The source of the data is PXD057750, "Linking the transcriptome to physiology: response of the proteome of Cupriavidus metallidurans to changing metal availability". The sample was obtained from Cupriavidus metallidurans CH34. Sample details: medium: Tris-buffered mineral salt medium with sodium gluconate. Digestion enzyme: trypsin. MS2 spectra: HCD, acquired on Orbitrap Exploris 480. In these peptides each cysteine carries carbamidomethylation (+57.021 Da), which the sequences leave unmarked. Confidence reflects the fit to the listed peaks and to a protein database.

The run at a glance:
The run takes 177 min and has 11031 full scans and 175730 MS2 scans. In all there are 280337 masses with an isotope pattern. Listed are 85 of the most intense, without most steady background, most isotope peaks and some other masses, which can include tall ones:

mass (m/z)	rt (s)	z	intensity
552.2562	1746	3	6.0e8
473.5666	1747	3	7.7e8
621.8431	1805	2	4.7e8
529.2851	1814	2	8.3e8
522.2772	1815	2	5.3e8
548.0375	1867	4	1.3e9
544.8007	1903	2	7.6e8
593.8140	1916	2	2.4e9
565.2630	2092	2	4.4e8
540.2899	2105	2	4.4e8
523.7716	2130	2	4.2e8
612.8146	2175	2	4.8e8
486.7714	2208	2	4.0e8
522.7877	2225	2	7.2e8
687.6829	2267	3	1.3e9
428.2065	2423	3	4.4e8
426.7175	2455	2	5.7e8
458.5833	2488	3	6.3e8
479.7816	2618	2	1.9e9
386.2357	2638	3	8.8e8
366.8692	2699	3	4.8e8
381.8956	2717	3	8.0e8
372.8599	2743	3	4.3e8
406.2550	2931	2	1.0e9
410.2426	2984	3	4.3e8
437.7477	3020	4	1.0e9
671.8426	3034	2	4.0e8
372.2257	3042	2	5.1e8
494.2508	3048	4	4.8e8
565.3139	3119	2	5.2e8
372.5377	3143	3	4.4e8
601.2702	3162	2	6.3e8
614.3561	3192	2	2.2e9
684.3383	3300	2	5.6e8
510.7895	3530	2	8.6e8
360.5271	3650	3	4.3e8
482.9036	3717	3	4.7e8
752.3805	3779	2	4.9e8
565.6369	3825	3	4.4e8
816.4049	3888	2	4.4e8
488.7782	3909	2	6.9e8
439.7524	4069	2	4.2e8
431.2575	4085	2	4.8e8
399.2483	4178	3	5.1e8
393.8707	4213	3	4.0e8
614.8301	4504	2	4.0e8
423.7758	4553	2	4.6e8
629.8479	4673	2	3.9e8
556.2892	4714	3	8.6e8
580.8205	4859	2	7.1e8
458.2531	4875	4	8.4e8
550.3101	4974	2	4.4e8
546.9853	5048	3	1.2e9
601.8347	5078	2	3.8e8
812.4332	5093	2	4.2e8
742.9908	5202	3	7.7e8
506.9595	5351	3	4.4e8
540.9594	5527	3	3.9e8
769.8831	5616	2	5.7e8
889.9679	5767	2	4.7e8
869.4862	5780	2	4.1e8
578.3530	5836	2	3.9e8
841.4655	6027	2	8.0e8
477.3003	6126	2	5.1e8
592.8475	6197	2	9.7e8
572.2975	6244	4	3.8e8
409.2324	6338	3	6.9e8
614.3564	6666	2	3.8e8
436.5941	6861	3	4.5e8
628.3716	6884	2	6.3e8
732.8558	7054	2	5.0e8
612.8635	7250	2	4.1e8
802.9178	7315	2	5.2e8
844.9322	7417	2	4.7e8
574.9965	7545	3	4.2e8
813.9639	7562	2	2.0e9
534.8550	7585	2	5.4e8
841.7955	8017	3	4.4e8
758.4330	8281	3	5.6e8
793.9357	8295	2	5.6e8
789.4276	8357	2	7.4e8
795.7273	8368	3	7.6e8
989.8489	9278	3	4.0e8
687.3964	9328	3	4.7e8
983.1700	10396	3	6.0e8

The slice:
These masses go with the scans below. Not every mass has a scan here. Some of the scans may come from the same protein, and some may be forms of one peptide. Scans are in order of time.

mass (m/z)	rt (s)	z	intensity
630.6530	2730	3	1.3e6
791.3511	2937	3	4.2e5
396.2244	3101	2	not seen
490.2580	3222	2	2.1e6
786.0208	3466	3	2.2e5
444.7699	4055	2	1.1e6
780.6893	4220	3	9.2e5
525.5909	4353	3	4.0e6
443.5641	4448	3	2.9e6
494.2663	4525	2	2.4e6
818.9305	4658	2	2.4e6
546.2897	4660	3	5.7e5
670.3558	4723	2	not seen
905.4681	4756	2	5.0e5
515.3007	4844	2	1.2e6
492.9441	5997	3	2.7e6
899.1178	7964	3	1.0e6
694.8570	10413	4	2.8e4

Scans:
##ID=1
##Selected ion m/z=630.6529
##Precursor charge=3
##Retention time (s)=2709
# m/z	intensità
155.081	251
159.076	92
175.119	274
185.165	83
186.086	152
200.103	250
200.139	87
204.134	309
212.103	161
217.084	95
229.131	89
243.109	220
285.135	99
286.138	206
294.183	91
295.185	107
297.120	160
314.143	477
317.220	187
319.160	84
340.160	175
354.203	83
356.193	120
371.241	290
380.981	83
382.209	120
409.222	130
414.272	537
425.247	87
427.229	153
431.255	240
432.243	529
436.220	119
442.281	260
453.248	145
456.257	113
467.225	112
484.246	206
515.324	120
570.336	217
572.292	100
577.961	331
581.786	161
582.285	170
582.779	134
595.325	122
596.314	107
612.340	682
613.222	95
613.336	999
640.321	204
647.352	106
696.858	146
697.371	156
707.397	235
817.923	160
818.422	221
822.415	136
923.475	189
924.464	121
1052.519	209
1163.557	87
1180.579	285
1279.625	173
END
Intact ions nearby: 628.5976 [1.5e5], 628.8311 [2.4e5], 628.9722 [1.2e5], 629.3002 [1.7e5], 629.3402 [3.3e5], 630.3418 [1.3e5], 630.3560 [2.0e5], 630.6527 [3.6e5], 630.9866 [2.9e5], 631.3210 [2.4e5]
Sequences that fit:
* SAPGGQLVQETDHQAPVR (very strong)
Ions assigned:
* 175.119 = y_1
* 371.241 = y_3
* 442.281 = y_4
* 570.336 = y_5
* 707.397 = y_6
* 354.203 = y_6^2
* 822.415 = y_7
* 923.475 = y_8
* 1052.519 = y_9
* 1180.579 = y_10
* 1279.625 = y_11
* 640.321 = y_11^2
* 696.858 = y_12^2
* 817.923 = y_15^2
* 159.076 = b_2
* 425.247 = y_4-17
* 1163.557 = y_10-17
* 581.786 = y_10-18^2
* 582.285 = y_10-17^2
* 212.103 = internal PGG
* 243.109 = internal GGQ
* 340.160 = internal PGGQ
* 356.193 = internal GGQL
* 453.248 = internal PGGQL
* 818.422 = y_15^2 13C

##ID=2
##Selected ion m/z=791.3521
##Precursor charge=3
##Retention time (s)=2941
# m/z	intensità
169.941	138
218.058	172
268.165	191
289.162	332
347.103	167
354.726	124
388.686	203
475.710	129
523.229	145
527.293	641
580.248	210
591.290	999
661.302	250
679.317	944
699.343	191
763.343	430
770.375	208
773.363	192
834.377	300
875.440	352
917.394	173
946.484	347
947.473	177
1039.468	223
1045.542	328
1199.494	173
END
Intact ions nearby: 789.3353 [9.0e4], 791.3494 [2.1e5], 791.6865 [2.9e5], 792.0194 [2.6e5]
Sequences that fit:
* EANHAGVPVAVCGEM[Oxidation]AGDPAM[Oxidation]TR (strong)
Ions assigned:
* 591.290 = y_5
* 763.343 = y_7
* 834.377 = y_8
* 523.229 = b_5
* 580.248 = b_6
* 679.317 = b_7
* 388.686 = b_8^2
* 875.440 = b_9
* 946.484 = b_10
* 1045.542 = b_11
* 527.293 = y_5-64
* 699.343 = y_7-64
* 770.375 = y_8-64
* 661.302 = b_7-18
* 218.058 = internal CG
* 268.165 = internal PVA
* 347.103 = internal CGE

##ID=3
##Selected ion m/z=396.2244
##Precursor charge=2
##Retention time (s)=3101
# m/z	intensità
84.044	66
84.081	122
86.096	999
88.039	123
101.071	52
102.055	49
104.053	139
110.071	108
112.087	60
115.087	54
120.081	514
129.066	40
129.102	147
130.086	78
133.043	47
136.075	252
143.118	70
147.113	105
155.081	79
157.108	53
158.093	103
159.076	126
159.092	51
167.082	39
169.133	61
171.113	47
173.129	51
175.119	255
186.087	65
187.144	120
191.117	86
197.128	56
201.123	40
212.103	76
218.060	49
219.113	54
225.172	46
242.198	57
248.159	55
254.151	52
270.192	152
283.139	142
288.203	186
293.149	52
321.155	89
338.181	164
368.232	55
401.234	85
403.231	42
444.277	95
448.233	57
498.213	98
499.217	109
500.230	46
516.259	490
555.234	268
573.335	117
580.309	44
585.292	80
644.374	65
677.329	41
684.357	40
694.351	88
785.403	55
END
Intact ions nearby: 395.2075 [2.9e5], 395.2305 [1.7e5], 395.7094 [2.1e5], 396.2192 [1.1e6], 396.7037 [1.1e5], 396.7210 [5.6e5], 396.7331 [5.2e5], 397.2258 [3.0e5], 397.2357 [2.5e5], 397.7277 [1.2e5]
Sequences that fit:
* FAAVDLR (very strong)
Ions assigned:
* 175.119 = y_1
* 288.203 = y_2
* 403.231 = y_3
* 573.335 = y_5
* 644.374 = y_6
* 219.113 = b_2
* 157.108 = y_1-18
* 158.093 = y_1-17
* 191.117 = a_2
* 86.096 = imm L/I
* 88.039 = imm D
* 112.087 = imm R-17
* 120.081 = imm F
Another precursor seems to contribute: RLMDLGCYR (3+, m/z 395.19): b_2 270.192, y_2 338.181, b_3 401.234, y_3 498.213, b_4 516.259, y_4 555.234

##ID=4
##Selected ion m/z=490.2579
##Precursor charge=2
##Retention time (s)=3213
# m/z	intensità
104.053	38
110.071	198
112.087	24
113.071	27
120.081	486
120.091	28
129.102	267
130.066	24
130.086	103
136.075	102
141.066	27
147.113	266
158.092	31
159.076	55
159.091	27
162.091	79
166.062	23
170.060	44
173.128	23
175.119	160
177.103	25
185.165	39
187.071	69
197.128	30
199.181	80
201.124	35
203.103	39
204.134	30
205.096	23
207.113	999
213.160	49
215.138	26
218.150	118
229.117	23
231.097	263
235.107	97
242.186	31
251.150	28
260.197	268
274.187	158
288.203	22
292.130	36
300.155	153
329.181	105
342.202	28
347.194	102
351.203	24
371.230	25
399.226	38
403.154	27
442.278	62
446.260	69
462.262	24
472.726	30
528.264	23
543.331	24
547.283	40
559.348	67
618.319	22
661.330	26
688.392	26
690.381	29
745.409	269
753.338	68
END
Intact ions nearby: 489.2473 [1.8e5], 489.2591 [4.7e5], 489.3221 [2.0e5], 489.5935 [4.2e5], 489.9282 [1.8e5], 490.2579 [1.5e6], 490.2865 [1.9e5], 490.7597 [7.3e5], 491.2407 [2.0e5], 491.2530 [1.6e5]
Sequences that fit:
* SFGELVEAK (very strong)
Ions assigned:
* 147.113 = y_1
* 218.150 = y_2
* 347.194 = y_3
* 446.260 = y_4
* 559.348 = y_5
* 688.392 = y_6
* 745.409 = y_7
* 235.107 = b_2
* 292.130 = b_3
* 129.102 = y_1-18
* 130.086 = y_1-17
* 201.124 = y_2-17
* 329.181 = y_3-18
* 207.113 = a_2
* 159.076 = internal GE-28
* 177.103 = internal FG-28
* 185.165 = internal LV-28
* 187.071 = internal GE
* 205.096 = internal FG
* 213.160 = internal LV
* 229.117 = internal VE
* 300.155 = internal GEL
* 342.202 = internal ELV
* 399.226 = internal GELV
* 120.081 = imm F

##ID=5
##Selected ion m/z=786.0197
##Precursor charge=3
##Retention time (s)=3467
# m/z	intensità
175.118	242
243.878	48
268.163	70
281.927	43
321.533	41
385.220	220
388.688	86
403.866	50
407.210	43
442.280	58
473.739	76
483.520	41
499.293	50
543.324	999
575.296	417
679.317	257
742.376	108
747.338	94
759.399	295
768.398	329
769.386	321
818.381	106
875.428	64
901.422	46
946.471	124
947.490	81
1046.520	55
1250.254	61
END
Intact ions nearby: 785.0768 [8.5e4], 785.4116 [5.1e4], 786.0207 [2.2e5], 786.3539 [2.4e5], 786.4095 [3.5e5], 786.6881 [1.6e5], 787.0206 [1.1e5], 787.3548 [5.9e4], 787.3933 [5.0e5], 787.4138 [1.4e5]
Relative to scan 2, the neutral mass is about 16.00 Da lighter. Recurring here: that scan's b_7, b_8^2, b_9 and b_10. Shifted by that mass: that scan's y_5 to 575.296, y_7 to 747.338, y_8 to 818.381.
Sequences that fit:
* EANHAGVPVAVCGEM[Oxidation]AGDPAMTR (strong)
Ions assigned:
* 175.118 = y_1
* 407.210 = y_3
* 575.296 = y_5
* 747.338 = y_7
* 818.381 = y_8
* 679.317 = b_7
* 388.688 = b_8^2
* 875.428 = b_9
* 946.471 = b_10
* 473.739 = b_10^2
* 901.422 = y_9-64
* 268.163 = internal PVA

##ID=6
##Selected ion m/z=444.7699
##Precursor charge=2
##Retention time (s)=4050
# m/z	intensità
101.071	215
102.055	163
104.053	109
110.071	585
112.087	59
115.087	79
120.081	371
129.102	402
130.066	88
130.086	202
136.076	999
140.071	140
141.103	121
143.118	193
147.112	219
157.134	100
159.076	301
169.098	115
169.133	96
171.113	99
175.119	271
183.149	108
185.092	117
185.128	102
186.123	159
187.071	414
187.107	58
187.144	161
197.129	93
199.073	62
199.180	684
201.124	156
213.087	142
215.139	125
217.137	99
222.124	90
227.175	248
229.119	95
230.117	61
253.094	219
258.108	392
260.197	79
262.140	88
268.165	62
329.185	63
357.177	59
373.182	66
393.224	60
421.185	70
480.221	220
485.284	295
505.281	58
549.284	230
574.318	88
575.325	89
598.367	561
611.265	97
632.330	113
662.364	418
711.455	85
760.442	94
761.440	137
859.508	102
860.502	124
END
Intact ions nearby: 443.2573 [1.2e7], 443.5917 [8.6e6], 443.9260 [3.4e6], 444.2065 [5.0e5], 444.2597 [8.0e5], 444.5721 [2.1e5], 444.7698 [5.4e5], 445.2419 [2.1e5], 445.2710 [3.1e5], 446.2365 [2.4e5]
Sequences that fit:
* LLLGM[Oxidation]GLR (strong)
Ions assigned:
* 175.119 = y_1
* 549.284 = y_5
* 662.364 = y_6
* 227.175 = b_2
* 485.284 = y_5-64
* 598.367 = y_6-64
* 711.455 = y_7-64
* 199.180 = a_2
* 104.053 = imm M
* 112.087 = imm R-17

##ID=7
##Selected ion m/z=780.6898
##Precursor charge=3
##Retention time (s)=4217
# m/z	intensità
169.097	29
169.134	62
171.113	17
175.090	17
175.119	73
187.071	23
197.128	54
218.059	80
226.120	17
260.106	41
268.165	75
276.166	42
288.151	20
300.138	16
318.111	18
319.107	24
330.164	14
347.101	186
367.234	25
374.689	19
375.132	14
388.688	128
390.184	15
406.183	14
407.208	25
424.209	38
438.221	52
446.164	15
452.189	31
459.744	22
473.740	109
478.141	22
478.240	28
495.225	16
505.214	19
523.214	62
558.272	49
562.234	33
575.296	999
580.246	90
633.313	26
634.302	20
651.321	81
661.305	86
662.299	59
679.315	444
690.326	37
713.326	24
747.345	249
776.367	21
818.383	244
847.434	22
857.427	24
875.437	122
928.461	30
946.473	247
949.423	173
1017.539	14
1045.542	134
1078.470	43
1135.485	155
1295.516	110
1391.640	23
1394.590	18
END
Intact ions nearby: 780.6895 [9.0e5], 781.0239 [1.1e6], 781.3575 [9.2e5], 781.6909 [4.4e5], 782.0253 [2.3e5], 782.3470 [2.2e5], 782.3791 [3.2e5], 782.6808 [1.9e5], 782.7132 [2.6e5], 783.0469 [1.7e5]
Compared with scan 5, the neutral mass is about 15.99 Da lighter. Recurring here: scan 5's b_9, b_10, b_10^2, y_1, y_3, y_5, y_7 and y_8.
Sequences that fit:
* EANHAGVPVAVCGEMAGDPAMTR (very strong)
Ions assigned:
* 175.119 = y_1
* 276.166 = y_2
* 407.208 = y_3
* 478.240 = y_4
* 575.296 = y_5
* 288.151 = y_5^2
* 690.326 = y_6
* 747.345 = y_7
* 818.383 = y_8
* 949.423 = y_9
* 1078.470 = y_10
* 1135.485 = y_11
* 1295.516 = y_12
* 1394.590 = y_13
* 452.189 = b_4
* 580.246 = b_6
* 679.315 = b_7
* 776.367 = b_8
* 388.688 = b_8^2
* 875.437 = b_9
* 438.221 = b_9^2
* 946.473 = b_10
* 473.740 = b_10^2
* 1045.542 = b_11
* 1391.640 = b_14
* 390.184 = y_3-17
* 558.272 = y_5-17
* 505.214 = b_5-18
* 562.234 = b_6-18
* 661.305 = b_7-18
* 857.427 = b_9-18
* 928.461 = b_10-18
* 651.321 = a_7
* 169.097 = internal PA
* 169.134 = internal VP-28
* 171.113 = internal VA
* 187.071 = internal GE
* 197.128 = internal VP
* 218.059 = internal CG
* 260.106 = internal VC
* 268.165 = internal PVA
* 300.138 = internal PAM
* 318.111 = internal GEM
* 347.101 = internal CGE
* 367.234 = internal VPVA
* 375.132 = internal MAGD
* 478.141 = internal CGEM

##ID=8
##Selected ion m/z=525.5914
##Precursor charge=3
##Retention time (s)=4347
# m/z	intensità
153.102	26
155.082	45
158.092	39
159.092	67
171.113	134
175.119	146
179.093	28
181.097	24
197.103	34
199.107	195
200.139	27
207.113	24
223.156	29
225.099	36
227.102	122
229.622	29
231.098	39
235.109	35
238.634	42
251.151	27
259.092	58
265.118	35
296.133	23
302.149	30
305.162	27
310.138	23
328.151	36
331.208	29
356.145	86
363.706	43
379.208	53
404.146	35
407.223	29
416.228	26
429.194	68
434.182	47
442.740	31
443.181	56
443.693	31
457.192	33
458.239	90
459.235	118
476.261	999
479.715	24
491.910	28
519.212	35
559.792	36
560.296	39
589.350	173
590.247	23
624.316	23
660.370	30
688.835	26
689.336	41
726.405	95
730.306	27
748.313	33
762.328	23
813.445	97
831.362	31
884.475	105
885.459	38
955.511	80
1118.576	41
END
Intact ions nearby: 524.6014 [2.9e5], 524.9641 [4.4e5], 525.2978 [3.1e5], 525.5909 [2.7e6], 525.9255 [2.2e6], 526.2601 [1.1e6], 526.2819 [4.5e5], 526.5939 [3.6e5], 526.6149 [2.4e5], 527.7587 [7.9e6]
Sequences that fit:
* TPEEYAASHLPGFR (very strong)
Ions assigned:
* 175.119 = y_1
* 379.208 = y_3
* 476.261 = y_4
* 238.634 = y_4^2
* 589.350 = y_5
* 726.405 = y_6
* 363.706 = y_6^2
* 813.445 = y_7
* 407.223 = y_7^2
* 884.475 = y_8
* 442.740 = y_8^2
* 955.511 = y_9
* 1118.576 = y_10
* 559.792 = y_10^2
* 624.316 = y_11^2
* 688.835 = y_12^2
* 491.910 = y_13^3
* 199.107 = b_2
* 328.151 = b_3
* 457.192 = b_4
* 762.328 = b_7
* 158.092 = y_1-17
* 305.162 = y_2-17
* 459.235 = y_4-17
* 181.097 = b_2-18
* 310.138 = b_3-18
* 831.362 = b_8-18
* 171.113 = a_2
* 155.082 = internal PG
* 197.103 = internal SH-28
* 207.113 = internal YA-28
* 223.156 = internal HL-28
* 225.099 = internal SH
* 227.102 = internal PE
* 231.098 = internal EE-28
* 235.109 = internal YA
* 251.151 = internal HL
* 259.092 = internal EE
* 296.133 = internal ASH
* 302.149 = internal PGF
* 356.145 = internal PEE
* 519.212 = internal PEEY
* 590.247 = internal PEEYA
* 560.296 = y_10^2 13C
* 689.336 = y_12^2 13C

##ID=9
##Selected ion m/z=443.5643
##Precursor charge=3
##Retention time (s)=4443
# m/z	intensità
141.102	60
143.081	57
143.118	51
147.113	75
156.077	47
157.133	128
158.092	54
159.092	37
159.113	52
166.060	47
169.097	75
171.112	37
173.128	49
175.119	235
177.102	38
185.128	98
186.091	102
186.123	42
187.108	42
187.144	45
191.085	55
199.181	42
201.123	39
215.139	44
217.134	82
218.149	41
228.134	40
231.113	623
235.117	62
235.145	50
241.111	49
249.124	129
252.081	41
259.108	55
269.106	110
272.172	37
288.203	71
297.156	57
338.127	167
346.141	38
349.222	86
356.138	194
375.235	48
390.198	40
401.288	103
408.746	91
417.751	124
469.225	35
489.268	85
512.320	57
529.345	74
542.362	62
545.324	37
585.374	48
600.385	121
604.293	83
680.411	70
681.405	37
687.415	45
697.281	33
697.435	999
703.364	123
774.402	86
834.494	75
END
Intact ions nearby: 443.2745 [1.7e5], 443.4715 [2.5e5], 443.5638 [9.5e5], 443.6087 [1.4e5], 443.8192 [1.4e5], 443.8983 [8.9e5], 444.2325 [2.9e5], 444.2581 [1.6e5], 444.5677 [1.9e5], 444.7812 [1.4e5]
Sequences that fit:
* EFSMHPAQLLR (very strong)
Ions assigned:
* 175.119 = y_1
* 288.203 = y_2
* 401.288 = y_3
* 529.345 = y_4
* 600.385 = y_5
* 697.435 = y_6
* 349.222 = y_6^2
* 834.494 = y_7
* 417.751 = y_7^2
* 158.092 = y_1-17
* 512.320 = y_4-17
* 680.411 = y_6-17
* 259.108 = b_2-18
* 346.141 = b_3-18
* 249.124 = a_2
* 297.156 = internal PAQ
* 338.127 = internal SMH-18
* 356.138 = internal SMH

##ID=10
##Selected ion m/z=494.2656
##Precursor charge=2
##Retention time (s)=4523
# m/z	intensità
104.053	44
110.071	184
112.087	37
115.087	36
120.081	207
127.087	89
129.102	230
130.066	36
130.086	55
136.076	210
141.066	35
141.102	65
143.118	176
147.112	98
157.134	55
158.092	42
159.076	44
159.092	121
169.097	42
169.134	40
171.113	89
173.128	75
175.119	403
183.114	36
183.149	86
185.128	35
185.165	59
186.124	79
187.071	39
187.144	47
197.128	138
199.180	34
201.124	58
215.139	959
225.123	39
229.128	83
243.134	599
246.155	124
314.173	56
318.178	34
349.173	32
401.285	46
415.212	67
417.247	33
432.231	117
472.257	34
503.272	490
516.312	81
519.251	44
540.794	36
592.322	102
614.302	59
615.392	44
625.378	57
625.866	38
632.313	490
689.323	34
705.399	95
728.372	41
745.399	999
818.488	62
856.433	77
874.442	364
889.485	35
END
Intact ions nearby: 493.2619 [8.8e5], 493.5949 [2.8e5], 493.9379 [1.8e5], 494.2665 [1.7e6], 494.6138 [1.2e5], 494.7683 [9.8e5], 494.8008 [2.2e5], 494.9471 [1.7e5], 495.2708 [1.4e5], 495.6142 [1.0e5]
Sequences that fit:
* LELEAWAR (very strong)
Ions assigned:
* 175.119 = y_1
* 246.155 = y_2
* 432.231 = y_3
* 503.272 = y_4
* 632.313 = y_5
* 745.399 = y_6
* 874.442 = y_7
* 243.134 = b_2
* 158.092 = y_1-17
* 229.128 = y_2-17
* 415.212 = y_3-17
* 614.302 = y_5-18
* 728.372 = y_6-17
* 856.433 = y_7-18
* 225.123 = b_2-18
* 215.139 = a_2
* 314.173 = internal LEA
* 112.087 = imm R-17
* 159.092 = imm W

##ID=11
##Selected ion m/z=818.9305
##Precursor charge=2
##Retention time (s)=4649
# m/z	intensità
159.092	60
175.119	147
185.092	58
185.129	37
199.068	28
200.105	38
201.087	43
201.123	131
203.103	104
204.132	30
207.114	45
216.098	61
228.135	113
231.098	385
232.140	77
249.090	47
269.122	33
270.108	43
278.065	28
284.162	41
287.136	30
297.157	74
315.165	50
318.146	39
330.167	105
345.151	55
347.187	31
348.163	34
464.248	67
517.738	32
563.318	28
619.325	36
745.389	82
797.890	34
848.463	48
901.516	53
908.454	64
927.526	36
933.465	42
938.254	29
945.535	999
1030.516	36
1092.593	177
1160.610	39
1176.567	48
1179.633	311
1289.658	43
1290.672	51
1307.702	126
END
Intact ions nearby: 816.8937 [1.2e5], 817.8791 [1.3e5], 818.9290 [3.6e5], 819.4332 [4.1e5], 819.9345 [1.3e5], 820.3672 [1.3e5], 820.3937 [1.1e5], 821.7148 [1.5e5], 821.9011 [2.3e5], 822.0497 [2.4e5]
Sequences that fit:
* TEVQSFPTTTSLAVR (strong)
Ions assigned:
* 175.119 = y_1
* 945.535 = y_9
* 1092.593 = y_10
* 1179.633 = y_11
* 1307.702 = y_12
* 231.098 = b_2
* 330.167 = b_3
* 927.526 = y_9-18
* 1290.672 = y_12-17
* 203.103 = a_2
* 185.129 = internal LA
* 201.123 = internal SL
* 216.098 = internal QS
* 228.135 = internal VQ
* 297.157 = internal VQS-18
* 315.165 = internal VQS

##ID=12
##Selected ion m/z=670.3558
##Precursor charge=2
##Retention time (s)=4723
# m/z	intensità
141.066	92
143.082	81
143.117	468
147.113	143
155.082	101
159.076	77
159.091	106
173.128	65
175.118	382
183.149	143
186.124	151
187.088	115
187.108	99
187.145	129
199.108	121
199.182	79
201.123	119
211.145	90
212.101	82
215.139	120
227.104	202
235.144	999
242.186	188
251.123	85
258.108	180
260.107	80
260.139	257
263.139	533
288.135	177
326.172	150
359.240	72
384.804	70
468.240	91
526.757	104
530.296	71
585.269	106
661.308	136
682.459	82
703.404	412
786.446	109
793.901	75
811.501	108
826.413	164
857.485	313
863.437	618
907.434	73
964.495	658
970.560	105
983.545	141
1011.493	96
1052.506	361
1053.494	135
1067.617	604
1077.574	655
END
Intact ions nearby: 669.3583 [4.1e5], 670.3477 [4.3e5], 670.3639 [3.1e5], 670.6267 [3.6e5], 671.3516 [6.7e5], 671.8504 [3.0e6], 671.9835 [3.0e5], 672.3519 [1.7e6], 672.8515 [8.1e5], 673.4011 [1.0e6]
Sequences that fit:
* YVLTCGSSLLAR (very strong)
Ions assigned:
* 175.118 = y_1
* 359.240 = y_3
* 703.404 = y_7
* 863.437 = y_8
* 964.495 = y_9
* 1077.574 = y_10
* 263.139 = b_2
* 235.144 = a_2

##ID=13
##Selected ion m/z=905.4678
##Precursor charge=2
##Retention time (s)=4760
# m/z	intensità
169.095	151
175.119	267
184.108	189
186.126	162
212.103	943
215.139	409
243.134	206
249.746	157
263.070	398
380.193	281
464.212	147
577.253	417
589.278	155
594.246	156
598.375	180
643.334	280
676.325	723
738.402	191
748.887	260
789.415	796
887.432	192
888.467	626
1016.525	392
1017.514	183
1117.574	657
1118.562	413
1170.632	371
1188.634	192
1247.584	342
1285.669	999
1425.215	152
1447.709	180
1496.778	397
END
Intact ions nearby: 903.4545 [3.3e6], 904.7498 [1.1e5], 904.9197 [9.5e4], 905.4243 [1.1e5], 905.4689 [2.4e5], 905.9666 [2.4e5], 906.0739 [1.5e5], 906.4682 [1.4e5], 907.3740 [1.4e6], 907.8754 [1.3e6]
Sequences that fit:
* ELAPNPATQVIVNCAGR (very strong)
Ions assigned:
* 175.119 = y_1
* 577.253 = y_5
* 676.325 = y_6
* 789.415 = y_7
* 888.467 = y_8
* 1016.525 = y_9
* 1117.574 = y_10
* 1188.634 = y_11
* 1285.669 = y_12
* 643.334 = y_12^2
* 1496.778 = y_14
* 748.887 = y_14^2
* 243.134 = b_2
* 215.139 = a_2
* 184.108 = internal PN-28
* 212.103 = internal PN
* 380.193 = internal APNP

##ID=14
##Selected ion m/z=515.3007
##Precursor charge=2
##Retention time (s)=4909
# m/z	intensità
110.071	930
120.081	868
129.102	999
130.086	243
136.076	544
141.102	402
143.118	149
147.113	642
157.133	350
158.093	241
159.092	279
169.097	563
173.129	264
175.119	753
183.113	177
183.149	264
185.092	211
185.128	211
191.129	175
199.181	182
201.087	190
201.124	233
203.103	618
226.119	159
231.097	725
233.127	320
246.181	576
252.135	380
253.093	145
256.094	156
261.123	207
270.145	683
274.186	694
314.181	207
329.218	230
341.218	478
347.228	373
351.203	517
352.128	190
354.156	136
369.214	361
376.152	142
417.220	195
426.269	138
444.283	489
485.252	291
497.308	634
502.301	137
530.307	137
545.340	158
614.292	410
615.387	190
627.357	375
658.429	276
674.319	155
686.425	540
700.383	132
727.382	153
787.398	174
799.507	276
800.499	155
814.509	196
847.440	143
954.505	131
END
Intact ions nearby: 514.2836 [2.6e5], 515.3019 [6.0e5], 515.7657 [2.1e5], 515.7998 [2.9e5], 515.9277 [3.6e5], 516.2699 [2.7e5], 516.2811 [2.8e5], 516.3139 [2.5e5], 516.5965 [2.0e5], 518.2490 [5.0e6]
Sequences that fit:
* TEIALIDVR (very strong)
Ions assigned:
* 175.119 = y_1
* 274.186 = y_2
* 502.301 = y_4
* 615.387 = y_5
* 686.425 = y_6
* 799.507 = y_7
* 231.097 = b_2
* 158.093 = y_1-17
* 203.103 = a_2
Another precursor seems to contribute: NADKYGGLIEFYR (3+, m/z 515.93): y_3 485.252, y_4 614.292, y_5 727.382, y_8 954.505

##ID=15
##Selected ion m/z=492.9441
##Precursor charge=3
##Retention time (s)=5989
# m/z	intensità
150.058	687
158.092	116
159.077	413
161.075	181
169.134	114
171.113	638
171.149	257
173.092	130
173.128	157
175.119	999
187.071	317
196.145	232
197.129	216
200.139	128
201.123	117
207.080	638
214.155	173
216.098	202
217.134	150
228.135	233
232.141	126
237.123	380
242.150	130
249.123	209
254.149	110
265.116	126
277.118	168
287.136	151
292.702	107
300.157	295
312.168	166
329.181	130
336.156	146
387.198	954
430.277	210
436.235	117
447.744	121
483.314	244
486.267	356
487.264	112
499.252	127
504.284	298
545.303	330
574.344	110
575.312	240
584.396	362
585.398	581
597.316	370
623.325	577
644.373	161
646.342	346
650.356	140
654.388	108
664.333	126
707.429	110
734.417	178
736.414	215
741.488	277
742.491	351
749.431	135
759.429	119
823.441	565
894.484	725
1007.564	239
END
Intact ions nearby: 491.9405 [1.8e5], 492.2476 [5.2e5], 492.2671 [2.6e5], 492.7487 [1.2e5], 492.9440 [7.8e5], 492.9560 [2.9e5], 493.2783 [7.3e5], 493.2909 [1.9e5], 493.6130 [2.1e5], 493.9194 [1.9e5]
Sequences that fit:
* IGLGELASLHVPDR (very strong)
Ions assigned:
* 175.119 = y_1
* 387.198 = y_3
* 486.267 = y_4
* 623.325 = y_5
* 312.168 = y_5^2
* 736.414 = y_6
* 823.441 = y_7
* 894.484 = y_8
* 447.744 = y_8^2
* 1007.564 = y_9
* 504.284 = y_9^2
* 597.316 = y_11^2
* 171.113 = b_2
* 654.388 = b_7
* 158.092 = y_1-17
* 487.264 = prec-17^3
* 228.135 = internal GLG
* 300.157 = internal LGE

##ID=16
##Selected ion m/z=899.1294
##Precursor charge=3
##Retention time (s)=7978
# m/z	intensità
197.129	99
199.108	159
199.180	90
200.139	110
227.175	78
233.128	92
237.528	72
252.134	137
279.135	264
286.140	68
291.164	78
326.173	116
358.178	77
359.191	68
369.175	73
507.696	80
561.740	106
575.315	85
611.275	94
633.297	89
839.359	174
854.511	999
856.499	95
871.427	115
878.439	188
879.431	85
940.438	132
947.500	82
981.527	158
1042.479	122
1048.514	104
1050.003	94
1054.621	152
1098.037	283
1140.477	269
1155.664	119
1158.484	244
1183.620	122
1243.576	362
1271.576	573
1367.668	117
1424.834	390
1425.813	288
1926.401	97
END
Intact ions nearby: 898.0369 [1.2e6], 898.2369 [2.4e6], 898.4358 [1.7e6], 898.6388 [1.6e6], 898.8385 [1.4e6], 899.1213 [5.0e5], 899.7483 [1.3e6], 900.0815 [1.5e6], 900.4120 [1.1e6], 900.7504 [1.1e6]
Sequences that fit:
* RFDEYQTMSIPTATSLPGAELVLR (strong)
Ions assigned:
* 854.511 = y_8
* 1054.621 = y_10
* 1155.664 = y_11
* 1424.834 = y_14
* 839.359 = b_6
* 1158.484 = b_9
* 1271.576 = b_10
* 1140.477 = b_9-18
* 1243.576 = a_10

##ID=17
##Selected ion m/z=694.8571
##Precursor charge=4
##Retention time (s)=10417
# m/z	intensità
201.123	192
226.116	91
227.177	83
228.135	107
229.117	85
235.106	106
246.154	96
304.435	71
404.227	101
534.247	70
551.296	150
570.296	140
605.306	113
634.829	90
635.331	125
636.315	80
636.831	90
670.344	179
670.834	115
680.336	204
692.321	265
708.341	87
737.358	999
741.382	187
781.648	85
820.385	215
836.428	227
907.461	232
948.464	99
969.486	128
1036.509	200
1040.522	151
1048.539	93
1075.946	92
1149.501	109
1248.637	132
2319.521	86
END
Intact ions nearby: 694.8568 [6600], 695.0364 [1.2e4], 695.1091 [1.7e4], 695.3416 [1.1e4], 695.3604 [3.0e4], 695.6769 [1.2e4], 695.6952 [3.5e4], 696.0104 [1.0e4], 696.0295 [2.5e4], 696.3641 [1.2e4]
Sequences that fit:
* SLVSSMDEVVAILALVSNQQSAETER (weak)
Ions assigned:
* 534.247 = y_4
* 692.321 = y_6
* 820.385 = y_7
* 1149.501 = y_10
* 201.123 = b_2
* 605.306 = b_6
* 708.341 = y_13-17^2

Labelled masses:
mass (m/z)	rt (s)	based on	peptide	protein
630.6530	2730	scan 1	SAPGGQLVQETDHQAPVR	Rhodanese-related sulfurtransferase (Q1LL82)
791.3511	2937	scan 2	EANHAGVPVAVCGEM[Oxidation]AGDPAM[Oxidation]TR	ptsI
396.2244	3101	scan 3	FAAVDLR	Rhodanese-related sulfurtransferase (Q1LL82)
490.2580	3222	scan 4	SFGELVEAK	Rhodanese-related sulfurtransferase (Q1LL82)
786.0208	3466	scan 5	EANHAGVPVAVCGEM[Oxidation]AGDPAMTR	ptsI
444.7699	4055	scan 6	LLLGM[Oxidation]GLR	ptsI
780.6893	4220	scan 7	EANHAGVPVAVCGEMAGDPAMTR	ptsI
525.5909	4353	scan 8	TPEEYAASHLPGFR	Rhodanese-related sulfurtransferase (Q1LL82)
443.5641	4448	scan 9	EFSMHPAQLLR	ptsI
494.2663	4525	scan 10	LELEAWAR	Rhodanese-related sulfurtransferase (Q1LL82)
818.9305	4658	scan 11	TEVQSFPTTTSLAVR	Rhodanese-related sulfurtransferase (Q1LL82)
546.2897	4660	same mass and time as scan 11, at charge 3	TEVQSFPTTTSLAVR	Rhodanese-related sulfurtransferase (Q1LL82)
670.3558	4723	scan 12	YVLTCGSSLLAR	Rhodanese-related sulfurtransferase (Q1LL82)
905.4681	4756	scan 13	ELAPNPATQVIVNCAGR	Rhodanese-related sulfurtransferase (Q1LL82)
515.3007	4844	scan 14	TEIALIDVR	Rhodanese-related sulfurtransferase (Q1LL82)
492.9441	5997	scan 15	IGLGELASLHVPDR	Rhodanese-related sulfurtransferase (Q1LL82)
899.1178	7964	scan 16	RFDEYQTMSIPTATSLPGAELVLR	Rhodanese-related sulfurtransferase (Q1LL82)
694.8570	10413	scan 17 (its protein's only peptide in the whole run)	SLVSSMDEVVAILALVSNQQSAETER (uncertain)	DUF403 domain-containing protein (Q1LPJ2), if the peptide is right (rests on one peptide)

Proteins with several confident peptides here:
- Scans 1, 3, 4, 8, 10, 11, 12, 13, 14, 15 and 16: 11 peptides of Rhodanese-related sulfurtransferase (Rmet_2215, Q1LL82). These scans cover residues 2-16, 23-31, 52-59, 121-129, 157-180, 183-199, 271-284, 293-324 and 436-454 of its 532 residues.
- Scans 2, 5, 6, 7 and 9: 3 peptides of Phosphoenolpyruvate-protein phosphotransferase (ptsI, Q1LRU4). These scans cover residues 506-547 of its 585 residues.